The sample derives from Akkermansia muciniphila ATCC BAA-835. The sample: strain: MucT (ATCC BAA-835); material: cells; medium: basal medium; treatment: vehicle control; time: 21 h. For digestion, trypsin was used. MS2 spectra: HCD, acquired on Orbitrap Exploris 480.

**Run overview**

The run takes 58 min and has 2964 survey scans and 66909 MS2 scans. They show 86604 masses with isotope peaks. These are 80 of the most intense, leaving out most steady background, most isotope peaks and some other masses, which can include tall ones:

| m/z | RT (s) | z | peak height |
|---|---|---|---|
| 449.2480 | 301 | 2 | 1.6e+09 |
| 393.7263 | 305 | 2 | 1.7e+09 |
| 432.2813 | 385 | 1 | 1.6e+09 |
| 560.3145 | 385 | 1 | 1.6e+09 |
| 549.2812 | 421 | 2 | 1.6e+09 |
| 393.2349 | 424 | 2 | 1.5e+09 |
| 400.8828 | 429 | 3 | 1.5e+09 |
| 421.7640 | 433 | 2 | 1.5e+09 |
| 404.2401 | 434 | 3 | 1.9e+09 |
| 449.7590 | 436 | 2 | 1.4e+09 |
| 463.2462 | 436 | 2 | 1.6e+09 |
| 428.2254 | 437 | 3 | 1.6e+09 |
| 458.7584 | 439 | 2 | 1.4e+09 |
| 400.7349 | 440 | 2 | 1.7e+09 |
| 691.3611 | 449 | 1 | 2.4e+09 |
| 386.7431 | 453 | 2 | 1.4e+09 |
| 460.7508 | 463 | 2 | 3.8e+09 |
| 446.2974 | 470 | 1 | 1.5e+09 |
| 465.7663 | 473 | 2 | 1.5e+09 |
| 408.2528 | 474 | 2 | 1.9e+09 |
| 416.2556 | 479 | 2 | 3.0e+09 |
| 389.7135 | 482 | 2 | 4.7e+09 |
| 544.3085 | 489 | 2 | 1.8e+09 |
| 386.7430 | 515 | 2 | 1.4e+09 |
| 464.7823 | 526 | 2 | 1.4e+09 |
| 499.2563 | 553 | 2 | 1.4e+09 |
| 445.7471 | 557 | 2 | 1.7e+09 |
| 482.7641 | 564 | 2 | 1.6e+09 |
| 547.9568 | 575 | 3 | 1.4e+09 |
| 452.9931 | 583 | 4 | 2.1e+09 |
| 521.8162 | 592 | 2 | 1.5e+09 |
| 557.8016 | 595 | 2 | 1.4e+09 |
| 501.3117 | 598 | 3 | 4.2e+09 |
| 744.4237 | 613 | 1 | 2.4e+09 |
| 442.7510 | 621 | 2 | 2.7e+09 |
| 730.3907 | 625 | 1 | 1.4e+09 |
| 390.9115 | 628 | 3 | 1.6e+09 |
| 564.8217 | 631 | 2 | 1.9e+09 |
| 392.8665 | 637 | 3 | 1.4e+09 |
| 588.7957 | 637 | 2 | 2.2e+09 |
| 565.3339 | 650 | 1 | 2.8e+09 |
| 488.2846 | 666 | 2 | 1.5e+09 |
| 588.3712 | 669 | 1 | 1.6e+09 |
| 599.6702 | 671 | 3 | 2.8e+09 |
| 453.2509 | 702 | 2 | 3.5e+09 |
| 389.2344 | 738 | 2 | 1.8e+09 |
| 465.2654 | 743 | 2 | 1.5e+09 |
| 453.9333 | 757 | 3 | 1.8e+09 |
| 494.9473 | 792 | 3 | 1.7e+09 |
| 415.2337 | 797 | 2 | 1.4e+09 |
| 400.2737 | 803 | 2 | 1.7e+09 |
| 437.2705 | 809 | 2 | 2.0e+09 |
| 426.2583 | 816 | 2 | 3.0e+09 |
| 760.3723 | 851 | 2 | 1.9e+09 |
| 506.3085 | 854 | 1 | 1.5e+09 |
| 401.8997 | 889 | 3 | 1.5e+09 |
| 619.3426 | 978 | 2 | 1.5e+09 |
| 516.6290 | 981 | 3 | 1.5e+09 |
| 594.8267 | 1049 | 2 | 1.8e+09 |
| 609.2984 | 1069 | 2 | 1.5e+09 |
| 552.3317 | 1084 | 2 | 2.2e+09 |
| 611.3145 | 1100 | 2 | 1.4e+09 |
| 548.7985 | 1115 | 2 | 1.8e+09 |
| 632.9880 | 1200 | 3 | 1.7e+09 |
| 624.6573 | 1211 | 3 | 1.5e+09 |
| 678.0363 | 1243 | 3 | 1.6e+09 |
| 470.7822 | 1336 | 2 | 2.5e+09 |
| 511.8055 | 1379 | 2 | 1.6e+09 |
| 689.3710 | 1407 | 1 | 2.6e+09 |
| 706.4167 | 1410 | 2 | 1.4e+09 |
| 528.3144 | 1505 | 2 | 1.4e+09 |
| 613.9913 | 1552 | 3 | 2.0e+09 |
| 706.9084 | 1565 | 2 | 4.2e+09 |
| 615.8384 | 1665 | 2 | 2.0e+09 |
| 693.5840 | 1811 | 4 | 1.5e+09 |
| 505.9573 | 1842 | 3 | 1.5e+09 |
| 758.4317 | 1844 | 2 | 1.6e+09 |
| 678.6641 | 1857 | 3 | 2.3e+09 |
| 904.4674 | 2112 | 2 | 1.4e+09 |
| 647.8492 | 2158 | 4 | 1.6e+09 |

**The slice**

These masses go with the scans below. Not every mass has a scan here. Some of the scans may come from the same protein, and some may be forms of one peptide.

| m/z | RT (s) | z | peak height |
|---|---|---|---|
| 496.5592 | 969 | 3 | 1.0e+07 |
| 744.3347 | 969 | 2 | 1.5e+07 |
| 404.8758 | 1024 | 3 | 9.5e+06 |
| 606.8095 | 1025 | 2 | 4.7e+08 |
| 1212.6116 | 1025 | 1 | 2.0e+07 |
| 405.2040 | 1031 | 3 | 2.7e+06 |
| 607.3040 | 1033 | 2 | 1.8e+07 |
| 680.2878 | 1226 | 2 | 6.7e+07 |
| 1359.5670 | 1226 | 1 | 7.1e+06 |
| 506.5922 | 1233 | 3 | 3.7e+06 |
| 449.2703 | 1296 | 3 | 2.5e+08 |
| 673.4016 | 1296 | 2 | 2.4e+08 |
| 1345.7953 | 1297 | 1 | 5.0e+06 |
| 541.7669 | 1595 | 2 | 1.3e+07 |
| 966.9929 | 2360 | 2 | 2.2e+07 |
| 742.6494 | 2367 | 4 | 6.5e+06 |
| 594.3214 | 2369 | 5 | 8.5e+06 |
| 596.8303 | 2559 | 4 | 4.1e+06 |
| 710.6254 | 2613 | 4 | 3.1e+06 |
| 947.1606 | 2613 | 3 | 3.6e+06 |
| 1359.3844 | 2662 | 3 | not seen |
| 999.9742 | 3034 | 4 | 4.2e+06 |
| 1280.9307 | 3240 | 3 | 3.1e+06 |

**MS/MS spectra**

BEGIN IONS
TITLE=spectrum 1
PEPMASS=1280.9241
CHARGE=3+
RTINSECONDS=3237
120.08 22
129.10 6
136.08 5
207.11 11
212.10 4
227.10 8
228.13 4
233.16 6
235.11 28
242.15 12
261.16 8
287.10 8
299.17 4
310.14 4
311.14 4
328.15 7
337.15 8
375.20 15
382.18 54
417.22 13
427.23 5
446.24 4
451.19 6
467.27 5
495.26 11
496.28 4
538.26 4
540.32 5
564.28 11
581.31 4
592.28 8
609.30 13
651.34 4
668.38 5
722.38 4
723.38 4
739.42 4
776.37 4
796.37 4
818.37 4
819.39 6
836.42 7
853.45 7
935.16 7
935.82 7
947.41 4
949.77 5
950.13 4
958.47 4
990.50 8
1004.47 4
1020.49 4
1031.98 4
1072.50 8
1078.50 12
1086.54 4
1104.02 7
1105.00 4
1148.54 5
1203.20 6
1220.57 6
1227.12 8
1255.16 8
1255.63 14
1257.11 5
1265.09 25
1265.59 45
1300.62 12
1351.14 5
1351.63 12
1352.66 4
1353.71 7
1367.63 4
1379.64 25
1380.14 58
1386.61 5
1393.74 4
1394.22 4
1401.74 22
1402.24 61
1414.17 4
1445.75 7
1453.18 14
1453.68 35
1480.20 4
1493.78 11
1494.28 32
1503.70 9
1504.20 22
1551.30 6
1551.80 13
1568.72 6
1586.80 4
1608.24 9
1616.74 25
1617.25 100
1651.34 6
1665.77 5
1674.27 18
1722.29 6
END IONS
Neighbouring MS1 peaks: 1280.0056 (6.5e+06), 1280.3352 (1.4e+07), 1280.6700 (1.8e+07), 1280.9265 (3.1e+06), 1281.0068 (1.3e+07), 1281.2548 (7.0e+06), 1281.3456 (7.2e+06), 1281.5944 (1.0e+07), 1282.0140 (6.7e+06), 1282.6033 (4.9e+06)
Fragment assignments: 990.50 -> y8; 947.41 -> y16++; 1265.09 -> y21++; 1300.62 -> y22++; 1351.14 -> y23++; 1379.64 -> y24++; 1453.18 -> y25++; 1503.70 -> y26++; 1616.74 -> y28++; 235.11 -> b2; 382.18 -> b3; 495.26 -> b4; 609.30 -> b5; 1608.24 -> y28-NH3++; 592.28 -> b5-NH3; 818.37 -> b7-NH3; 207.11 -> a2; 581.31 -> a5; 310.14 -> int. PET-H2O; 328.15 -> int. PET; 375.20 -> int. FLN; 120.08 -> imm(F); 136.08 -> imm(Y); 1265.59 -> y21++ iso1; 1351.63 -> y23++ iso1; 1380.14 -> y24++ iso1; 1453.68 -> y25++ iso1; 1504.20 -> y26++ iso1
Peptide matches:
1. AYFLNPETFGTAPMFFLSTDLEENDEESRNISR [probable, 90%]
Source protein: Alpha-glucan phosphorylase (Amuc_0235, B2UMC9)

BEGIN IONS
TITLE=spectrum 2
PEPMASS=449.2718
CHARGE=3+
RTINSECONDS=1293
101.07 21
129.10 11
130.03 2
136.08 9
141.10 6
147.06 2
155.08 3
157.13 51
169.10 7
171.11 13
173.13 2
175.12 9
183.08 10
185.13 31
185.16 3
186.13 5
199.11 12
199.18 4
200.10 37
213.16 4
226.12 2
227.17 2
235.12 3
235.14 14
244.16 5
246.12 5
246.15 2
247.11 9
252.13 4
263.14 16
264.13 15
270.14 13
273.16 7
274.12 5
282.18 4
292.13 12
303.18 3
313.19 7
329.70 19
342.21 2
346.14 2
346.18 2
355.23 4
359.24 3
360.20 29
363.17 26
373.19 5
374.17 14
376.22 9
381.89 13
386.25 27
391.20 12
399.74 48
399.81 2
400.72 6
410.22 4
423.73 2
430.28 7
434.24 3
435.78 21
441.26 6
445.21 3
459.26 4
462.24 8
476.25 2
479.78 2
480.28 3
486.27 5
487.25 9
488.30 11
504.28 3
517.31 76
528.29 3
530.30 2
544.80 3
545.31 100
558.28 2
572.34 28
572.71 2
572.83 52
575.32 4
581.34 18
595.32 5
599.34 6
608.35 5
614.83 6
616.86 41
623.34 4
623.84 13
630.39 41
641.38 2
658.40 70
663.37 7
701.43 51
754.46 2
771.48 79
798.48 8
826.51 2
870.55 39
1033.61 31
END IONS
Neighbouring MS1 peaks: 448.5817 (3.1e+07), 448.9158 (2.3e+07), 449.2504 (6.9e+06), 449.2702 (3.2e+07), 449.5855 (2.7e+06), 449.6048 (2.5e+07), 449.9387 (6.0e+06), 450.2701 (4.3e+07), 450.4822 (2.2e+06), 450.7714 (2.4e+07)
Fragment assignments: 175.12 -> y1; 246.15 -> y2; 303.18 -> y3; 360.20 -> y4; 488.30 -> y5; 545.31 -> y6; 273.16 -> y6++; 658.40 -> y7; 329.70 -> y7++; 771.48 -> y8; 386.25 -> y8++; 870.55 -> y9; 435.78 -> y9++; 1033.61 -> y10; 517.31 -> y10++; 581.34 -> y11++; 616.86 -> y12++; 185.13 -> b2; 313.19 -> b3; 476.25 -> b4; 575.32 -> b5; 528.29 -> y6-NH3; 641.38 -> y7-NH3; 754.46 -> y8-NH3; 572.83 -> y11-NH3++; 608.35 -> y12-NH3++; 157.13 -> a2; 171.11 -> int. LG; 185.16 -> int. VL-CO; 199.18 -> int. LL-CO; 200.10 -> int. AQ; 213.16 -> int. VL; 227.17 -> int. LL; 235.14 -> int. YV-CO; 263.14 -> int. YV; 264.13 -> int. QY-CO; 292.13 -> int. QY; 363.17 -> int. AQY; 376.22 -> int. YVL; 391.20 -> int. QYV; 462.24 -> int. AQYV; 504.28 -> int. QYVL; 101.07 -> imm(Q); 136.08 -> imm(Y)
Peptide matches:
1. IAQYVLLGKGGAR [confident, 99%]
Source protein: Alpha-glucan phosphorylase (Amuc_0235, B2UMC9)
Likely also present: TPALSALAR (2+, m/z 450.27): 199.11 -> b2; 270.14 -> b3; 359.24 -> y3; 430.28 -> y4; 630.39 -> y6; 701.43 -> y7; 798.48 -> y8

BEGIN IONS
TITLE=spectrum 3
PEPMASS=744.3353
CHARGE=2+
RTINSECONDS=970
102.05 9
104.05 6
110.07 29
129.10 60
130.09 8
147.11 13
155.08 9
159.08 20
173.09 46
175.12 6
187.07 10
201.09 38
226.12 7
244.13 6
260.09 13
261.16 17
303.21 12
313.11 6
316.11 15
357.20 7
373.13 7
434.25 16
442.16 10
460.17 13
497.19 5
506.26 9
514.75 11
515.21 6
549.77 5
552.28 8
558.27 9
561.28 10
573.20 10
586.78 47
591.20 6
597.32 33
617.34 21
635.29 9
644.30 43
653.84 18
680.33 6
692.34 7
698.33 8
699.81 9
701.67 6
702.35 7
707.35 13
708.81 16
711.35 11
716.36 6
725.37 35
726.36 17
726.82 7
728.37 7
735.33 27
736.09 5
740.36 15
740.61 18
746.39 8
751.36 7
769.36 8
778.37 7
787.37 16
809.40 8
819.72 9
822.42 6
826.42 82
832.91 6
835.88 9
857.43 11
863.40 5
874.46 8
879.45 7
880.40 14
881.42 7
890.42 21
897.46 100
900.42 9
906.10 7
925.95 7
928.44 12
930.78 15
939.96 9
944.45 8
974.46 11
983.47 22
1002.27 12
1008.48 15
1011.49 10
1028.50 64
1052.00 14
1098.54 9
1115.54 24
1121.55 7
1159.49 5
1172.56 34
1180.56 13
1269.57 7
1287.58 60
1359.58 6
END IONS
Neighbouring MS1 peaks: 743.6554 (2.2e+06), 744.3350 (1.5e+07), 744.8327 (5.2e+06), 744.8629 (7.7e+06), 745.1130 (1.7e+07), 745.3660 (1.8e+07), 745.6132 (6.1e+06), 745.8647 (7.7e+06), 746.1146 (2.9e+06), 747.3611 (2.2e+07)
Fragment assignments: 147.11 -> y1; 303.21 -> y2; 434.25 -> y3; 597.32 -> y4; 725.37 -> y5; 826.42 -> y6; 897.46 -> y7; 1028.50 -> y8; 514.75 -> y8++; 558.27 -> y9++; 1172.56 -> y10; 586.78 -> y10++; 1287.58 -> y11; 644.30 -> y11++; 708.81 -> y12++; 201.09 -> b2; 316.11 -> b3; 460.17 -> b5; 129.10 -> y1-H2O; 130.09 -> y1-NH3; 809.40 -> y6-NH3; 879.45 -> y7-H2O; 1269.57 -> y11-H2O; 635.29 -> y11-H2O++; 699.81 -> y12-H2O++; 442.16 -> b5-H2O; 573.20 -> b6-H2O; 173.09 -> a2; 735.33 -> p-H2O++; 260.09 -> int. DGS; 102.05 -> imm(E); 104.05 -> imm(M)
Peptide matches:
1. AEDGSMATQYMRK [confident, 99%]
Source protein: Alpha-glucan phosphorylase (Amuc_0235, B2UMC9)

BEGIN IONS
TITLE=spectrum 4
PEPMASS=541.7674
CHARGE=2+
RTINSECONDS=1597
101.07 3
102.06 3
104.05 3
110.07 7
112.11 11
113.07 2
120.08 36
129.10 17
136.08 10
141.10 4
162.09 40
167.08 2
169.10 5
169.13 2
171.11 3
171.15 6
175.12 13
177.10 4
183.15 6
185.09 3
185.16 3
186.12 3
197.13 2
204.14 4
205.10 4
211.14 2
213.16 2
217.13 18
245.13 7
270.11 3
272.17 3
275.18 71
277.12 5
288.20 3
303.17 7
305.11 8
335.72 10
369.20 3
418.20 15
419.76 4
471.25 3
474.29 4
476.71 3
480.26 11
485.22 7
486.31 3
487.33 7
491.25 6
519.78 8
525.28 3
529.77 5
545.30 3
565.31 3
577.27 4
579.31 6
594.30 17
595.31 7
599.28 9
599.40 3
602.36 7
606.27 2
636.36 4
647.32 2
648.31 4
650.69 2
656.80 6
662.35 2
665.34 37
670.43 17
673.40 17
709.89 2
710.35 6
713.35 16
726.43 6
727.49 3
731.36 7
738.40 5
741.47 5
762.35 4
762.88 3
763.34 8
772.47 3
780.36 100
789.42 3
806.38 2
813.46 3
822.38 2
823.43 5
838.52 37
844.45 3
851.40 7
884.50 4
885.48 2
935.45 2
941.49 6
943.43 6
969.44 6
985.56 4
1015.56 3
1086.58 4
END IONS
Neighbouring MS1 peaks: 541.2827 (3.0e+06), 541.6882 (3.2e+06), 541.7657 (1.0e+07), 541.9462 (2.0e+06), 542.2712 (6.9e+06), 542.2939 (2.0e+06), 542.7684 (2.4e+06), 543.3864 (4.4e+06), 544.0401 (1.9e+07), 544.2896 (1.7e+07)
Fragment assignments: 175.12 -> y1; 480.26 -> y4; 594.30 -> y5; 665.34 -> y6; 780.36 -> y7; 943.43 -> y8; 303.17 -> b2; 418.20 -> b3; 577.27 -> y5-NH3; 648.31 -> y6-NH3; 762.35 -> y7-H2O; 763.34 -> y7-NH3; 112.11 -> a1; 275.18 -> a2; 177.10 -> int. GF-CO; 205.10 -> int. GF; 120.08 -> imm(F); 136.08 -> imm(Y)
Peptide matches:
1. [+26.0157]-LYDANGFTR [likely, 70%]
2. something else [unlikely, 30%]
Source protein: Alpha-glucan phosphorylase (Amuc_0235, B2UMC9), if the peptide is right

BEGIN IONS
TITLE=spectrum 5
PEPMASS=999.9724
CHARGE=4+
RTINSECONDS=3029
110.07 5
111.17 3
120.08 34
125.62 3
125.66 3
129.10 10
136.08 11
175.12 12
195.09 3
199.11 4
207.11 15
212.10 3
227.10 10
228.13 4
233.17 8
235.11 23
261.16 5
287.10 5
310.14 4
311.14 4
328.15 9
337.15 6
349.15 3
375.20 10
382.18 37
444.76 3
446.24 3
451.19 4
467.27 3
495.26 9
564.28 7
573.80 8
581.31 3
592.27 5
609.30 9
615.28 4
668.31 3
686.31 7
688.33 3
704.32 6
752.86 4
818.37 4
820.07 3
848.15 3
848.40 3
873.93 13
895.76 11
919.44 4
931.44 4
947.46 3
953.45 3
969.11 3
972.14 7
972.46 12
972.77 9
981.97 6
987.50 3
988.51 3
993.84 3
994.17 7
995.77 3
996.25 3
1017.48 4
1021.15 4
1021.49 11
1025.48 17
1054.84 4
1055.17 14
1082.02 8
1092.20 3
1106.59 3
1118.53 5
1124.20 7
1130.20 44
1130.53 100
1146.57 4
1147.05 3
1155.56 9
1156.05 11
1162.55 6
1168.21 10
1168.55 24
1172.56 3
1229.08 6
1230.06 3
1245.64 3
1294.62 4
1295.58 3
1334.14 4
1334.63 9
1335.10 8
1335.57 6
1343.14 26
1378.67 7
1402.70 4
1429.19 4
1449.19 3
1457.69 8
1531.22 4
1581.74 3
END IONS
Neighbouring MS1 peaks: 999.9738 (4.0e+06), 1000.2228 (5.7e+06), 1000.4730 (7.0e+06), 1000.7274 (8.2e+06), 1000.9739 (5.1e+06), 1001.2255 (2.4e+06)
Relative to scan 1, the neutral mass is about 156.11 Da heavier. Shared peaks include scan 1's b2, b3, b4 and b5. Moved by the same mass, divided by the ion's charge: that scan's y16++ to 1025.48 (y17++ here), y21++ to 1343.14 (y22++ here), y22++ to 1378.67 (y23++ here), y23++ to 1429.19 (y24++ here), y24++ to 1457.69 (y25++ here).
Fragment assignments: 175.12 -> y1; 444.76 -> y7++; 573.80 -> y9++; 688.33 -> y11++; 752.86 -> y12++; 873.93 -> y14++; 931.44 -> y15++; 981.97 -> y16++; 1025.48 -> y17++; 1082.02 -> y18++; 1155.56 -> y19++; 1229.08 -> y20++; 1294.62 -> y21++; 1343.14 -> y22++; 895.76 -> y22+++; 1378.67 -> y23++; 919.44 -> y23+++; 1429.19 -> y24++; 1457.69 -> y25++; 972.14 -> y25+++; 1531.22 -> y26++; 1021.15 -> y26+++; 1581.74 -> y27++; 1054.84 -> y27+++; 1130.20 -> y29+++; 1168.21 -> y30+++; 235.11 -> b2; 382.18 -> b3; 495.26 -> b4; 609.30 -> b5; 1147.05 -> y19-NH3++; 1334.14 -> y22-H2O++; 1334.63 -> y22-NH3++; 1449.19 -> y25-NH3++; 592.27 -> b5-NH3; 818.37 -> b7-NH3; 1295.58 -> b12-NH3; 207.11 -> a2; 467.27 -> a4; 581.31 -> a5; 199.11 -> int. PE-CO; 212.10 -> int. NP; 227.10 -> int. PE; 228.13 -> int. LN; 233.17 -> int. FL-CO; 261.16 -> int. FL; 310.14 -> int. PET-H2O; 311.14 -> int. YF; 328.15 -> int. PET; 375.20 -> int. FLN; 120.08 -> imm(F); 136.08 -> imm(Y); 1021.49 -> y26+++ iso1; 1055.17 -> y27+++ iso1; 1130.53 -> y29+++ iso1; 1168.55 -> y30+++ iso1
Peptide matches:
1. AYFLNPETFGTAPMFFLSTDLEENDEESRNISRR [confident, 99%]
Source protein: Alpha-glucan phosphorylase (Amuc_0235, B2UMC9)

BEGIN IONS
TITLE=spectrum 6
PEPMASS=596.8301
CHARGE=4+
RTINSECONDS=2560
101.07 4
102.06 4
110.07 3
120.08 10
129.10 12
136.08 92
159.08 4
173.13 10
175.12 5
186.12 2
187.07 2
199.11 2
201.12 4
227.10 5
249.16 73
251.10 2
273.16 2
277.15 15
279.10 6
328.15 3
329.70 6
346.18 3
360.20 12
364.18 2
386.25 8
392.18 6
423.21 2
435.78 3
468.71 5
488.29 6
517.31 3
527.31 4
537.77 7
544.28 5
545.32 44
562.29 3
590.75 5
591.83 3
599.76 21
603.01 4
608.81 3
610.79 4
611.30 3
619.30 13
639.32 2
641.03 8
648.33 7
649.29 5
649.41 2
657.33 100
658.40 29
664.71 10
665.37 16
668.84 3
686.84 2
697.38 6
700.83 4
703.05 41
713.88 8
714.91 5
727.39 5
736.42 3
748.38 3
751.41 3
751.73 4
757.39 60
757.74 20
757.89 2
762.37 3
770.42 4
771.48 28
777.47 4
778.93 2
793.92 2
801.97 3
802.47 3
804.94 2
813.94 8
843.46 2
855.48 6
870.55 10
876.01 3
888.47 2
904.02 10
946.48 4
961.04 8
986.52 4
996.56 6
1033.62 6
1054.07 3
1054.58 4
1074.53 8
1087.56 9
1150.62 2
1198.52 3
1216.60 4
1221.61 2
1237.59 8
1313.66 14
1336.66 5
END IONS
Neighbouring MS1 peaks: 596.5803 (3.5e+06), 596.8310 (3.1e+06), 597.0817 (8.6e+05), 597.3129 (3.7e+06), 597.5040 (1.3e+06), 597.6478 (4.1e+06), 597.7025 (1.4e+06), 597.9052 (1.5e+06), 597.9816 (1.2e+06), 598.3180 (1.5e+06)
Fragment assignments: 175.12 -> y1; 360.20 -> y4; 488.29 -> y5; 545.32 -> y6; 273.16 -> y6++; 658.40 -> y7; 329.70 -> y7++; 771.48 -> y8; 386.25 -> y8++; 870.55 -> y9; 435.78 -> y9++; 1033.62 -> y10; 517.31 -> y10++; 801.97 -> y15++; 904.02 -> y17++; 603.01 -> y17+++; 961.04 -> y18++; 641.03 -> y18+++; 996.56 -> y19++; 664.71 -> y19+++; 1054.07 -> y20++; 703.05 -> y20+++; 277.15 -> b2; 392.18 -> b3; 249.16 -> a2; 364.18 -> a3; 159.08 -> int. DA-CO; 186.12 -> int. GK; 187.07 -> int. DA; 251.10 -> int. YD-CO; 279.10 -> int. YD; 101.07 -> imm(Q); 120.08 -> imm(F); 136.08 -> imm(Y); 802.47 -> y15++ iso1; 1054.58 -> y20++ iso1
Peptide matches:
1. LYDANGFTRIAQYVLLGKGGAR selected as M+1 [confident, 99%]
Source protein: Alpha-glucan phosphorylase (Amuc_0235, B2UMC9)

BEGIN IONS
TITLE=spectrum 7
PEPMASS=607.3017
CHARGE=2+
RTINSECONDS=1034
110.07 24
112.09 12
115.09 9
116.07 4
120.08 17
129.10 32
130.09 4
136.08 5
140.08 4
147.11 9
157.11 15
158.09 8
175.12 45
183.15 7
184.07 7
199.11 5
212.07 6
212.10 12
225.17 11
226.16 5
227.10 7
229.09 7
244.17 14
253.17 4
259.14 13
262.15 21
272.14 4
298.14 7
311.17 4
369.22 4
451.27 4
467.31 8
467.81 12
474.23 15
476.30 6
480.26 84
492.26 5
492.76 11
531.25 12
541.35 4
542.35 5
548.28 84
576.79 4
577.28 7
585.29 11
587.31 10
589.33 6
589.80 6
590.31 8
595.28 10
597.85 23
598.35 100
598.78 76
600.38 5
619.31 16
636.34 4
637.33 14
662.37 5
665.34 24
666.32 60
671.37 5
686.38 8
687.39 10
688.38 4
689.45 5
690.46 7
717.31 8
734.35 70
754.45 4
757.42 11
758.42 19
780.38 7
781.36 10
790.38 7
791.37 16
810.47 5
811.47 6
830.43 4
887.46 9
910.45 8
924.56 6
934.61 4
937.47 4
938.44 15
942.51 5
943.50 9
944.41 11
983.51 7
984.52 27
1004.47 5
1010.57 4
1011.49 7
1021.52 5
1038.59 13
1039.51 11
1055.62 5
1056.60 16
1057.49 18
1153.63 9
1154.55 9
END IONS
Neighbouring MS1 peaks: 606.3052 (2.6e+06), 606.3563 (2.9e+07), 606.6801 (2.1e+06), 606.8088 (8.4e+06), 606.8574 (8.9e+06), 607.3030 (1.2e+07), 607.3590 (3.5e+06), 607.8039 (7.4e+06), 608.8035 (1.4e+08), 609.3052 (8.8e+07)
Fragment assignments: 175.12 -> y1; 480.26 -> y4; 595.28 -> y5; 298.14 -> y5++; 666.32 -> y6; 781.36 -> y7; 944.41 -> y8; 1057.49 -> y9; 548.28 -> b4; 619.31 -> b5; 734.35 -> b6; 791.37 -> b7; 938.44 -> b8; 157.11 -> y1-H2O; 158.09 -> y1-NH3; 259.14 -> y2-NH3; 577.28 -> y5-H2O; 253.17 -> b2-NH3; 531.25 -> b4-NH3; 717.31 -> b6-NH3; 598.78 -> p-NH3++; 112.09 -> imm(R-NH3); 120.08 -> imm(F); 136.08 -> imm(Y)
Peptide matches:
1. RLYDAN[+0.9840]GFTR [confident, 99%]
Source protein: Alpha-glucan phosphorylase (Amuc_0235, B2UMC9)

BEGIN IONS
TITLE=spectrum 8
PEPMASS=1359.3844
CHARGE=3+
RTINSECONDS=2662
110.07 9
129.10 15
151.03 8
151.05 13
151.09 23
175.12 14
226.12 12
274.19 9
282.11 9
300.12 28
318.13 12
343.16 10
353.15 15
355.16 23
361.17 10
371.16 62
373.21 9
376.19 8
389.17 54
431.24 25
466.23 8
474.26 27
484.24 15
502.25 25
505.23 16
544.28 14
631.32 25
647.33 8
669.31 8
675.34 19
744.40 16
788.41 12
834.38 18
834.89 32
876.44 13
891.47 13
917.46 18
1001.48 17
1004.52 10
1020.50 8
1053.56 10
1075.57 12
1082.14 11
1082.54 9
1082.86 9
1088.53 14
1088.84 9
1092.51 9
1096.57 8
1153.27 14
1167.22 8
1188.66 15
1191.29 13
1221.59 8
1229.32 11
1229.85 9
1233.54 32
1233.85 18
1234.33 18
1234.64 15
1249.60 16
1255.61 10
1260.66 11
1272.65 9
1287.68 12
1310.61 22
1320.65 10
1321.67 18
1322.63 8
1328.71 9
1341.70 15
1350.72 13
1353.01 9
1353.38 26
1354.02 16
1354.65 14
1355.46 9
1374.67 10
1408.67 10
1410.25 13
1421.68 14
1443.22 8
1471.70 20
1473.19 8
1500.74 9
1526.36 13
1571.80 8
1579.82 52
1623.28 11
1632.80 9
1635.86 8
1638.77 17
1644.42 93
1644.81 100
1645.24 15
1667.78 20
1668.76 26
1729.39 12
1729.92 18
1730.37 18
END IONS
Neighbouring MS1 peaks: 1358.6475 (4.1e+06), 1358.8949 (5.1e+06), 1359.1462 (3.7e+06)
Fragment assignments: 175.12 -> y1; 274.19 -> y2; 876.44 -> y8; 1004.52 -> y9; 1075.57 -> y10; 1188.66 -> y11; 1328.71 -> y25++; 1410.25 -> y26++; 1579.82 -> y29++; 1729.39 -> y32++; 376.19 -> b3; 505.23 -> b4; 675.34 -> b6; 788.41 -> b7; 917.46 -> b8; 1500.74 -> b27++; 1635.86 -> y30-NH3++; 647.33 -> a6; 1353.01 -> p-H2O+++; 1353.38 -> p-NH3+++; 110.07 -> imm(H)
Peptide matches:
1. LFDELGIEPEIYHLNEAHGLAAAFHVLAKTGSVEEVR selected as M+1 [probable, 90%]
Source protein: Alpha-glucan phosphorylase (Amuc_0235, B2UMC9)

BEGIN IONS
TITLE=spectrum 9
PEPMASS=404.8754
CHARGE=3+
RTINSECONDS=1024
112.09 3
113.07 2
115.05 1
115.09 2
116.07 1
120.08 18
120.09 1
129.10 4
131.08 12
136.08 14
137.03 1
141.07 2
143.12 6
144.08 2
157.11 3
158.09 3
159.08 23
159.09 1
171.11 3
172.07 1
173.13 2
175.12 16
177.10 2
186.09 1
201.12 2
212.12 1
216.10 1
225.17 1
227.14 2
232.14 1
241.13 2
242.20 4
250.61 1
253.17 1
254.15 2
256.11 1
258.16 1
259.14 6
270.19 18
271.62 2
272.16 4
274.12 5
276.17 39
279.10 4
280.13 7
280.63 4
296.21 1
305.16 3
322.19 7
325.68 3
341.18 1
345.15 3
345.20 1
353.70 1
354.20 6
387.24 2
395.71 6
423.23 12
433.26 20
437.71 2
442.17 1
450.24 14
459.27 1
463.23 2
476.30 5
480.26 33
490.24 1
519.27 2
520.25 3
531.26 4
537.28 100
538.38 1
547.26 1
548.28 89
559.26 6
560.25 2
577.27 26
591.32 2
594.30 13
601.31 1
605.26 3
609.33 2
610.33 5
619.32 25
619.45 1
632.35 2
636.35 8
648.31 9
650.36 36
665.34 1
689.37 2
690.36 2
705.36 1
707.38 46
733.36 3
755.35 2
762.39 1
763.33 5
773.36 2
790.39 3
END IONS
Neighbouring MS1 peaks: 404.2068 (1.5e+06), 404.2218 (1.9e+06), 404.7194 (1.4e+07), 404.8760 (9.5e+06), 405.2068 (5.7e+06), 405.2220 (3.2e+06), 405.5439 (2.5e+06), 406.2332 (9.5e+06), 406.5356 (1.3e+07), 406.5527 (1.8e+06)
Relative to scan 7, this peptide measures about 0.98 Da lighter. Recurring here: that scan's b4, b5, y1 and y4. Shifted by that mass: that scan's b6 to 733.36, b7 to 790.39, y5 to 594.30, y6 to 665.34.
Fragment assignments: 175.12 -> y1; 276.17 -> y2; 423.23 -> y3; 212.12 -> y3++; 480.26 -> y4; 594.30 -> y5; 665.34 -> y6; 270.19 -> b2; 433.26 -> b3; 548.28 -> b4; 619.32 -> b5; 733.36 -> b6; 790.39 -> b7; 157.11 -> y1-H2O; 158.09 -> y1-NH3; 258.16 -> y2-H2O; 259.14 -> y2-NH3; 463.23 -> y4-NH3; 577.27 -> y5-NH3; 648.31 -> y6-NH3; 763.33 -> y7-NH3; 253.17 -> b2-NH3; 531.26 -> b4-NH3; 601.31 -> b5-H2O; 773.36 -> b7-NH3; 242.20 -> a2; 591.32 -> a5; 705.36 -> a6; 762.39 -> a7; 144.08 -> int. NG-CO; 172.07 -> int. NG; 186.09 -> int. AN; 279.10 -> int. YD; 112.09 -> imm(R-NH3); 120.08 -> imm(F); 136.08 -> imm(Y)
Peptide matches:
1. RLYDANGFTR [confident, 99%]
Source protein: Alpha-glucan phosphorylase (Amuc_0235, B2UMC9)
Likely also present: TGLSQFR (2+, m/z 404.72): 159.08 -> b2; 272.16 -> b3; 322.19 -> y2; 450.24 -> y3; 537.28 -> y4; 650.36 -> y5; 707.38 -> y6

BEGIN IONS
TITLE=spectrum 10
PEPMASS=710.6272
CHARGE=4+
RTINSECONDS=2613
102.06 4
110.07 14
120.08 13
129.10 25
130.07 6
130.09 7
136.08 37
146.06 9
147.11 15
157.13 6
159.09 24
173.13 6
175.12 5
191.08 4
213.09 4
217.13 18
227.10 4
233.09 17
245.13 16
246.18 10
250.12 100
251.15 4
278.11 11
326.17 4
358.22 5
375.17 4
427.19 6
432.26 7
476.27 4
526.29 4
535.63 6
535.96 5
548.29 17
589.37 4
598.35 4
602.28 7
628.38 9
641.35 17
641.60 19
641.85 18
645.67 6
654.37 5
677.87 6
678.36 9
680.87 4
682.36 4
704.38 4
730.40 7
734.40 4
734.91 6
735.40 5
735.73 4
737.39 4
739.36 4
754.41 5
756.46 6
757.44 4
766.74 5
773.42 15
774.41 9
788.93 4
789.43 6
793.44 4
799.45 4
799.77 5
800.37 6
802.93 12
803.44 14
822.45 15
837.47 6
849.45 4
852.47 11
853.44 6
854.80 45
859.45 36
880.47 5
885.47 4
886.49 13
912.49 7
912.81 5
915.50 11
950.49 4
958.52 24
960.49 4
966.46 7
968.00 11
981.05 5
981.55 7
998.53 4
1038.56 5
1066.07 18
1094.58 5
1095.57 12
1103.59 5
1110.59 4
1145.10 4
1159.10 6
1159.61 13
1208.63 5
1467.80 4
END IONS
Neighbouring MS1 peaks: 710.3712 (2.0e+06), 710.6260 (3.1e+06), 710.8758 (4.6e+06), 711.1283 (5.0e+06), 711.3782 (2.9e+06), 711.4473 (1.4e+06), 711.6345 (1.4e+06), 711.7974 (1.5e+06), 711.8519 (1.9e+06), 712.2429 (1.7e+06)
Fragment assignments: 147.11 -> y1; 246.18 -> y2; 432.26 -> y3; 628.38 -> y5; 859.45 -> y8; 958.52 -> y9; 1095.57 -> y10; 548.29 -> y10++; 734.91 -> y13++; 981.05 -> y17++; 654.37 -> y17+++; 1038.56 -> y18++; 735.73 -> y19+++; 1159.61 -> y20++; 773.42 -> y20+++; 822.45 -> y21+++; 854.80 -> y22+++; 641.35 -> y22++++; 278.11 -> b2; 375.17 -> b3; 129.10 -> y1-H2O; 130.09 -> y1-NH3; 1094.58 -> y19-NH3++; 250.12 -> a2; 217.13 -> int. PF-CO; 245.13 -> int. PF; 251.15 -> int. IH; 358.22 -> int. PFL; 602.28 -> int. PFLED; 102.06 -> imm(E); 110.07 -> imm(H); 120.08 -> imm(F); 136.08 -> imm(Y); 159.09 -> imm(W); 641.60 -> y22++++ iso1; 641.85 -> y22++++ iso2; 981.55 -> y17++ iso1
Peptide matches:
1. NYPFLEDHNIKFLIHVCGAPVWVK [confident, 99%]
Source protein: Alpha-glucan phosphorylase (Amuc_0235, B2UMC9)

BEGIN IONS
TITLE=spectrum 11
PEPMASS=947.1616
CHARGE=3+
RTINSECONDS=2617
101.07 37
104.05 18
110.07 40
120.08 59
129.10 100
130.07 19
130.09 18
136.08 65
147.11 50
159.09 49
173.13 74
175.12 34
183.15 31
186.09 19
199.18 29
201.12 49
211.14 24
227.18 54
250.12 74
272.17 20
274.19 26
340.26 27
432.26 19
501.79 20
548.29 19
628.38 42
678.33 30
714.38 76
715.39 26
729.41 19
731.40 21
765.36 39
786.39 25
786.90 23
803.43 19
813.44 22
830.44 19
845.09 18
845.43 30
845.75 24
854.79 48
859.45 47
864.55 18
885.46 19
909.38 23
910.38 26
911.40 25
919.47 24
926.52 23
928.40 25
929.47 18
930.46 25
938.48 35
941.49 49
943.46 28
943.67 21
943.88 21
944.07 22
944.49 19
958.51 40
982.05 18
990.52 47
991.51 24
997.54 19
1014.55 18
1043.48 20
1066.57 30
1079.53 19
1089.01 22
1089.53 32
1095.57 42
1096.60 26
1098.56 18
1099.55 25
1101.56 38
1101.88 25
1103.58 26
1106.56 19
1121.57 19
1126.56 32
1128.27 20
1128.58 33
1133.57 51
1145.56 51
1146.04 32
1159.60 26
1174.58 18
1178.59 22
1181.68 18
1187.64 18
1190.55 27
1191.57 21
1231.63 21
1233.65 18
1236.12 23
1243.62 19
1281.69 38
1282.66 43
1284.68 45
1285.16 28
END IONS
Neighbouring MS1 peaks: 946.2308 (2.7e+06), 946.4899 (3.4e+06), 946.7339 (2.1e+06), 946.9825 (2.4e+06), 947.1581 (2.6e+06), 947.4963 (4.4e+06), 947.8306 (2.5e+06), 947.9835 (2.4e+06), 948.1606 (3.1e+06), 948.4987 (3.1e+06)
The same neutral mass as scan 10, at another charge and at about the same time. The peaks in common include scan 10's y1, y3, y5, y8, y9, y10, y10++ and y22+++.
Fragment assignments: 147.11 -> y1; 432.26 -> y3; 628.38 -> y5; 859.45 -> y8; 958.51 -> y9; 1095.57 -> y10; 548.29 -> y10++; 1281.69 -> y22++; 854.79 -> y22+++; 941.49 -> b15++; 1106.56 -> b19++; 129.10 -> y1-H2O; 130.09 -> y1-NH3; 250.12 -> a2; 110.07 -> imm(H); 120.08 -> imm(F); 136.08 -> imm(Y); 159.09 -> imm(W)
Peptide matches:
1. NYPFLEDHNIKFLIHVCGAPVWVK [probable, 90%]
Source protein: Alpha-glucan phosphorylase (Amuc_0235, B2UMC9)

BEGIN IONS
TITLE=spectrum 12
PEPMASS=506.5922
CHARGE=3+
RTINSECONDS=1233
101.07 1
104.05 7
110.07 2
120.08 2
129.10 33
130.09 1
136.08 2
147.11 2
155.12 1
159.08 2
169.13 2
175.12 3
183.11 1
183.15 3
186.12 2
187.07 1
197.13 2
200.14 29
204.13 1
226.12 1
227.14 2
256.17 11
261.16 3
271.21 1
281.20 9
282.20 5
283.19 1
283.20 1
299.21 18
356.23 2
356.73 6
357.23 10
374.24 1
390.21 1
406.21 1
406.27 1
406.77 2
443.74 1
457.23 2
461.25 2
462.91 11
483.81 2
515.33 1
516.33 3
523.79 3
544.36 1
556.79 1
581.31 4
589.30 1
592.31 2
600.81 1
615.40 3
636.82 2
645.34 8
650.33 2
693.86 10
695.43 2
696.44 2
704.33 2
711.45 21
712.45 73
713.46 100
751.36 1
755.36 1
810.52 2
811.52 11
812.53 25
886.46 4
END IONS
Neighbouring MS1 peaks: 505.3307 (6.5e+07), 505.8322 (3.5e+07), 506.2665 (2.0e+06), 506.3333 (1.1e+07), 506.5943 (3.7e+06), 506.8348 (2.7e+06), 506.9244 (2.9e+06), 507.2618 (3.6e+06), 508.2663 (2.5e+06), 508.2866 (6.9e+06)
Fragment assignments: 147.11 -> y1; 204.13 -> y2; 261.16 -> y3; 374.24 -> y4; 592.31 -> y6; 523.79 -> y10++; 581.31 -> y11++; 645.34 -> y12++; 693.86 -> y13++; 462.91 -> y13+++; 129.10 -> y1-H2O; 130.09 -> y1-NH3; 186.12 -> y2-H2O; 356.23 -> y4-H2O; 636.82 -> y12-NH3++; 101.07 -> imm(Q); 104.05 -> imm(M)
Peptide matches:
1. MPQDGRIQMSIGGK [probable, 90%]
Source protein: Type II secretion system protein E (Amuc_1586, B2ULL9)
Likely also present: AKVPVINLR (2+, m/z 505.33): 175.12 -> y1; 200.14 -> b2; 299.21 -> b3; 515.33 -> y4; 711.45 -> y6; 810.52 -> y7

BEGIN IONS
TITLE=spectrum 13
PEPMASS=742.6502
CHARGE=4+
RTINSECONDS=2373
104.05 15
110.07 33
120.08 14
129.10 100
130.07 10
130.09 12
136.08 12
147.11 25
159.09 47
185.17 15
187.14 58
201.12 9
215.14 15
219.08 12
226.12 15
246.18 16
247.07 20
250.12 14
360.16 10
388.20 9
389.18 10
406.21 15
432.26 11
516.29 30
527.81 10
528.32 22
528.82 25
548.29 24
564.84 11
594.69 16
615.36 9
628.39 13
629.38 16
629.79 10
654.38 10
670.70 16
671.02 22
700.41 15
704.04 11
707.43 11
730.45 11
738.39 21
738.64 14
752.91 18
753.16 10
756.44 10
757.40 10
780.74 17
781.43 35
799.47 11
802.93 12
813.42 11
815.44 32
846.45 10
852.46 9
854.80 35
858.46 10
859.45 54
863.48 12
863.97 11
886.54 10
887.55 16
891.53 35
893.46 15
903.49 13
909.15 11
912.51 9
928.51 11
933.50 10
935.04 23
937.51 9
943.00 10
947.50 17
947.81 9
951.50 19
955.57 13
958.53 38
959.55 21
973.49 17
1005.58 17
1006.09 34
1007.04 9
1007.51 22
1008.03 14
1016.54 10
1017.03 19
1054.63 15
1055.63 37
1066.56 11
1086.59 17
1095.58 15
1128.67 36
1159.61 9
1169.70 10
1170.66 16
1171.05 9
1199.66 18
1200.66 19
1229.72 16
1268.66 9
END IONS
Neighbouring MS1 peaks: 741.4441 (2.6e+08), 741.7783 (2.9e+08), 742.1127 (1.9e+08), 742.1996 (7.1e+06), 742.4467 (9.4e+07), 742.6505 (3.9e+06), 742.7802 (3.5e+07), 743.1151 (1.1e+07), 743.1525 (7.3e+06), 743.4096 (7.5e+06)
Relative to scan 10, the neutral mass is about 128.09 Da heavier. The peaks in common include scan 10's y3, y5, y8, y9, y10, y10++, y17+++ and y22+++. Moved by the same mass: that scan's b2 to 406.21 (b3 here).
Fragment assignments: 147.11 -> y1; 246.18 -> y2; 432.26 -> y3; 628.39 -> y5; 756.44 -> y7; 859.45 -> y8; 958.53 -> y9; 1095.58 -> y10; 548.29 -> y10++; 912.51 -> y16++; 654.38 -> y17+++; 854.80 -> y22+++; 909.15 -> y23+++; 406.21 -> b3; 629.79 -> b10++; 670.70 -> b16+++; 780.74 -> b20+++; 1268.66 -> b22++; 129.10 -> y1-H2O; 130.09 -> y1-NH3; 226.12 -> b2-NH3; 388.20 -> b3-H2O; 389.18 -> b3-NH3; 738.39 -> p-NH3++++; 110.07 -> imm(H); 120.08 -> imm(F); 136.08 -> imm(Y); 159.09 -> imm(W); 738.64 -> p-NH3++++ iso1
Peptide matches:
1. KNYPFLEDHNIKFLIHVCGAPVWVK [confident, 99%]
Source protein: Alpha-glucan phosphorylase (Amuc_0235, B2UMC9)
Likely also present: SVTRTEALDLIKDGTVSGGMIPKIHSAIDALNAGVR (5+, m/z 742.01): 516.29 -> y5; 700.41 -> y7; 815.44 -> y8; 973.49 -> b9; 1086.59 -> b10; 1199.66 -> b11

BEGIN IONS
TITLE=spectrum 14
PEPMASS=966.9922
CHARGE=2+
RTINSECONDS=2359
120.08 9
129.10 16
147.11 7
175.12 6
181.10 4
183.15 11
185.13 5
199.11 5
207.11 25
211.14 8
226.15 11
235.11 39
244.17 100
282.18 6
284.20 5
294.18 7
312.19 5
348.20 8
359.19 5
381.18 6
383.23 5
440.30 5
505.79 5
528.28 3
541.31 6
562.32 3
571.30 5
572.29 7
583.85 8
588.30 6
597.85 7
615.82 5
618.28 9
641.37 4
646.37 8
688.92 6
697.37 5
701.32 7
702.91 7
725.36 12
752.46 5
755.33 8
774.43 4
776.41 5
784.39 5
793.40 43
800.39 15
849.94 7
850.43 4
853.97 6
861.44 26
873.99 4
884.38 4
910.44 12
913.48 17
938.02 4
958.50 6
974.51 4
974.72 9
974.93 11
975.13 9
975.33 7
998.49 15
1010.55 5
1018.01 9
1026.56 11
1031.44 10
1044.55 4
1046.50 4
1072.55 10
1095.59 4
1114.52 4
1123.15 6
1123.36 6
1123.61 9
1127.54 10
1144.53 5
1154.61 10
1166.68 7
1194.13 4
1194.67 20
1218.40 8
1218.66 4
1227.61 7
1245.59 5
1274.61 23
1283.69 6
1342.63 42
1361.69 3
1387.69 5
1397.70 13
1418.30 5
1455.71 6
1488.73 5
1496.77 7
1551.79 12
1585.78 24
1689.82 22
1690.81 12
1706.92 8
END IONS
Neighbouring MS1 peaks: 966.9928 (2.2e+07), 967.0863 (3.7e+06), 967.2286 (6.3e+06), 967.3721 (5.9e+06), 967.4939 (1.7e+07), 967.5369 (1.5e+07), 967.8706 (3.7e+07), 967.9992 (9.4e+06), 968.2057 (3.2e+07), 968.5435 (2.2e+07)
Fragment assignments: 147.11 -> y1; 244.17 -> y2; 359.19 -> y3; 861.44 -> y7; 998.49 -> y8; 1127.54 -> y9; 1274.61 -> y10; 1387.69 -> y11; 1488.73 -> y12; 1585.78 -> y13; 793.40 -> y13++; 849.94 -> y14++; 235.11 -> b2; 348.20 -> b3; 1072.55 -> b9; 1689.82 -> b14; 129.10 -> y1-H2O; 226.15 -> y2-H2O; 784.39 -> y13-H2O++; 528.28 -> b5-H2O; 641.37 -> b6-H2O; 207.11 -> a2; 1044.55 -> a9; 294.18 -> int. LPT-H2O; 312.19 -> int. LPT; 588.30 -> int. PTIFE; 618.28 -> int. PYEID; 725.36 -> int. PTIFEH; 120.08 -> imm(F)
Peptide matches:
1. SFLPTIFEHPYEIDPK [confident, 99%]
Source protein: Alpha-glucan phosphorylase (Amuc_0235, B2UMC9)
Likely also present: IARVPSKEEIAPIVNEQLIVEFYSR (3+, m/z 967.53): 175.12 -> y1; 185.13 -> b2; 440.30 -> b4; 572.29 -> y4; 701.32 -> y5; 800.39 -> y6; 913.48 -> y7; 1026.56 -> y8; 1154.61 -> y9; 1397.70 -> y11; 1496.77 -> y12; 1706.92 -> y14

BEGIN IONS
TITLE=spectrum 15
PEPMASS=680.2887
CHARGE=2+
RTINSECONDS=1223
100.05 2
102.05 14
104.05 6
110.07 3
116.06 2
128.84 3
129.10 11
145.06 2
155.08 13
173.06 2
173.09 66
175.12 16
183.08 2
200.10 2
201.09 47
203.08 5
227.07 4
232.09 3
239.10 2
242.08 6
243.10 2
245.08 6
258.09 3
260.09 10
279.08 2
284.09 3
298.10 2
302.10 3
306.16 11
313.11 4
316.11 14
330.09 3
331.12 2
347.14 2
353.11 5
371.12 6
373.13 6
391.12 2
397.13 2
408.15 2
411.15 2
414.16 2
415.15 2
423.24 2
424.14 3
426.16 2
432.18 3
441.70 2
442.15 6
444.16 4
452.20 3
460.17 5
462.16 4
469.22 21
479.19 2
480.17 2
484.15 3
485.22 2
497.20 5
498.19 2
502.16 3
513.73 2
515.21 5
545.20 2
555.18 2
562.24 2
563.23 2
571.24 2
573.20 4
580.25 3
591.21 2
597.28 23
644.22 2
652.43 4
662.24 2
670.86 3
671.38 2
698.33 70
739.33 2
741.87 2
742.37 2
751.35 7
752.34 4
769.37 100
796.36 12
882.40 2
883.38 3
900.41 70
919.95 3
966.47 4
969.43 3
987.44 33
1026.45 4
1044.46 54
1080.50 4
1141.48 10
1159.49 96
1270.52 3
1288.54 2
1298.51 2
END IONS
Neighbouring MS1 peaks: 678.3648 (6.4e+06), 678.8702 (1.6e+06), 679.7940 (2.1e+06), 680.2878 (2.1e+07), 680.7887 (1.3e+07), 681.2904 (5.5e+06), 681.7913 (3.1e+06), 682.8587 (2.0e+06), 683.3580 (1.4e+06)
Against scan 3, this peptide measures about 128.09 Da lighter. Recurring here: that scan's b2, b3 and b5. Shifted by that mass: scan 3's y2 to 175.12 (y1 here), y3 to 306.16 (y2 here), y4 to 469.22 (y3 here), y5 to 597.28 (y4 here), y6 to 698.33 (y5 here).
Fragment assignments: 175.12 -> y1; 306.16 -> y2; 469.22 -> y3; 597.28 -> y4; 698.33 -> y5; 769.37 -> y6; 900.41 -> y7; 987.44 -> y8; 1044.46 -> y9; 1159.49 -> y10; 580.25 -> y10++; 1288.54 -> y11; 201.09 -> b2; 316.11 -> b3; 460.17 -> b5; 591.21 -> b6; 662.24 -> b7; 452.20 -> y3-NH3; 751.35 -> y6-H2O; 752.34 -> y6-NH3; 882.40 -> y7-H2O; 883.38 -> y7-NH3; 441.70 -> y7-H2O++; 969.43 -> y8-H2O; 1026.45 -> y9-H2O; 513.73 -> y9-H2O++; 1141.48 -> y10-H2O; 1270.52 -> y11-H2O; 183.08 -> b2-H2O; 298.10 -> b3-H2O; 442.15 -> b5-H2O; 573.20 -> b6-H2O; 173.09 -> a2; 145.06 -> int. GS; 173.06 -> int. DG; 203.08 -> int. MA; 227.07 -> int. ED-H2O; 242.08 -> int. DGS-H2O; 245.08 -> int. ED; 260.09 -> int. DGS; 284.09 -> int. EDG-H2O; 302.10 -> int. EDG; 347.14 -> int. GSMA; 102.05 -> imm(E); 104.05 -> imm(M)
Peptide matches:
1. AEDGSMATQYMR [confident, 99%]
Source protein: Alpha-glucan phosphorylase (Amuc_0235, B2UMC9)

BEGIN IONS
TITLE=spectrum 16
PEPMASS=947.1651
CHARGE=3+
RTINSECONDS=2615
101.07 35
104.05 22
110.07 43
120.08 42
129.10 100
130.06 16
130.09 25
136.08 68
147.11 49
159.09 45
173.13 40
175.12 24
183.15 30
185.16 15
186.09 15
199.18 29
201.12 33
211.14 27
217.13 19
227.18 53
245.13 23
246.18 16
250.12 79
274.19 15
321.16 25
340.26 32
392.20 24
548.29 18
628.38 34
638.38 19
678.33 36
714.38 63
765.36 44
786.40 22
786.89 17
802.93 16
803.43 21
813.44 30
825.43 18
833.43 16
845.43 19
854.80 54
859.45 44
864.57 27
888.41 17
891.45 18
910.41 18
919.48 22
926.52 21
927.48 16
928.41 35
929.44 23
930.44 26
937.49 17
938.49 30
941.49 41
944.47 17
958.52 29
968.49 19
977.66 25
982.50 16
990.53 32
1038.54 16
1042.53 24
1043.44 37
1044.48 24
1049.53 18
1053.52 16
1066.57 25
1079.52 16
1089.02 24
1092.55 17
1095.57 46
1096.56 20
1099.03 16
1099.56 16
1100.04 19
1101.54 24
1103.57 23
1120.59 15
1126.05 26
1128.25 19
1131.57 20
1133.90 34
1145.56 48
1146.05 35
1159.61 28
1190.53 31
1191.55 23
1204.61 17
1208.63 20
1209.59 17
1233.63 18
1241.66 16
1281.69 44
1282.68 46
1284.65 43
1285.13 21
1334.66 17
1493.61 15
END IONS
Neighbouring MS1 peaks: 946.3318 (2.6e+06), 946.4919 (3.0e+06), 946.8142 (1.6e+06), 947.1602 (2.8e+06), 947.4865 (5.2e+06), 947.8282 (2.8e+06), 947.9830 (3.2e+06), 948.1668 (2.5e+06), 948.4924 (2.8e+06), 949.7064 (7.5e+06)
Same neutral mass as scan 10, in a different charge state and at about the same time. Shared peaks include that scan's y2, y5, y8, y9, y10, y10++, y20++ and y22+++.
Fragment assignments: 147.11 -> y1; 246.18 -> y2; 628.38 -> y5; 859.45 -> y8; 958.52 -> y9; 1095.57 -> y10; 548.29 -> y10++; 1159.61 -> y20++; 1281.69 -> y22++; 854.80 -> y22+++; 941.49 -> b15++; 1042.53 -> b17++; 1204.61 -> b21++; 129.10 -> y1-H2O; 130.09 -> y1-NH3; 982.50 -> b16-NH3++; 250.12 -> a2; 110.07 -> imm(H); 120.08 -> imm(F); 136.08 -> imm(Y); 159.09 -> imm(W)
Peptide matches:
1. NYPFLEDHNIKFLIHVCGAPVWVK [probable, 90%]
Source protein: Alpha-glucan phosphorylase (Amuc_0235, B2UMC9)

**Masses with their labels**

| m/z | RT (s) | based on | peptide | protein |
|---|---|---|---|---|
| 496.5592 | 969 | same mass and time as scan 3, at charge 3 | AEDGSMATQYMRK | Alpha-glucan phosphorylase (B2UMC9) |
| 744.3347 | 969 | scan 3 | AEDGSMATQYMRK | Alpha-glucan phosphorylase (B2UMC9) |
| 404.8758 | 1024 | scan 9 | RLYDANGFTR | Alpha-glucan phosphorylase (B2UMC9) |
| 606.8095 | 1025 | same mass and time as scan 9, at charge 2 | RLYDANGFTR | Alpha-glucan phosphorylase (B2UMC9) |
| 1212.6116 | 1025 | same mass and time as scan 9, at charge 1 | RLYDANGFTR | Alpha-glucan phosphorylase (B2UMC9) |
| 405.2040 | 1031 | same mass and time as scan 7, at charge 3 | RLYDAN[+0.9840]GFTR | Alpha-glucan phosphorylase (B2UMC9) |
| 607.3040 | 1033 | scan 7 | RLYDAN[+0.9840]GFTR | Alpha-glucan phosphorylase (B2UMC9) |
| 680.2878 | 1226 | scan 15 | AEDGSMATQYMR | Alpha-glucan phosphorylase (B2UMC9) |
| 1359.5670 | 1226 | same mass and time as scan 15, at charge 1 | AEDGSMATQYMR | Alpha-glucan phosphorylase (B2UMC9) |
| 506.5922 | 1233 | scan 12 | MPQDGRIQMSIGGK | Type II secretion system protein E (B2ULL9) |
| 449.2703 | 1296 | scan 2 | IAQYVLLGKGGAR | Alpha-glucan phosphorylase (B2UMC9) |
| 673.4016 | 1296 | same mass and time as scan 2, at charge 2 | IAQYVLLGKGGAR | Alpha-glucan phosphorylase (B2UMC9) |
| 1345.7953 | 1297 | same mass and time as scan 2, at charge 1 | IAQYVLLGKGGAR | Alpha-glucan phosphorylase (B2UMC9) |
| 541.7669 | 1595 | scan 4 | [+26.0157]-LYDANGFTR (uncertain) | Alpha-glucan phosphorylase (B2UMC9), if the peptide is right |
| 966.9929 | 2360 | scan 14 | SFLPTIFEHPYEIDPK | Alpha-glucan phosphorylase (B2UMC9) |
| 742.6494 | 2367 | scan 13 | KNYPFLEDHNIKFLIHVCGAPVWVK | Alpha-glucan phosphorylase (B2UMC9) |
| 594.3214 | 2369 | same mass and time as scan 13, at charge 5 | KNYPFLEDHNIKFLIHVCGAPVWVK | Alpha-glucan phosphorylase (B2UMC9) |
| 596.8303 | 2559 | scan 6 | LYDANGFTRIAQYVLLGKGGAR selected as M+1 | Alpha-glucan phosphorylase (B2UMC9) |
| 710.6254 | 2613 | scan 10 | NYPFLEDHNIKFLIHVCGAPVWVK | Alpha-glucan phosphorylase (B2UMC9) |
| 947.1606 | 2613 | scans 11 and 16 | NYPFLEDHNIKFLIHVCGAPVWVK | Alpha-glucan phosphorylase (B2UMC9) |
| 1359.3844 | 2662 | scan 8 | LFDELGIEPEIYHLNEAHGLAAAFHVLAKTGSVEEVR selected as M+1 | Alpha-glucan phosphorylase (B2UMC9) |
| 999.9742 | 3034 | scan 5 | AYFLNPETFGTAPMFFLSTDLEENDEESRNISRR | Alpha-glucan phosphorylase (B2UMC9) |
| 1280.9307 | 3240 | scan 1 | AYFLNPETFGTAPMFFLSTDLEENDEESRNISR | Alpha-glucan phosphorylase (B2UMC9) |

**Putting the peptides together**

- Scans 1, 2, 3, 5, 6, 7, 8, 9, 10, 11, 13, 14, 15 and 16: 11 peptides of Alpha-glucan phosphorylase (Amuc_0235, B2UMC9). These scans cover residues 4-19 and 79-208 of its 554 residues. Scan 4 may belong here too.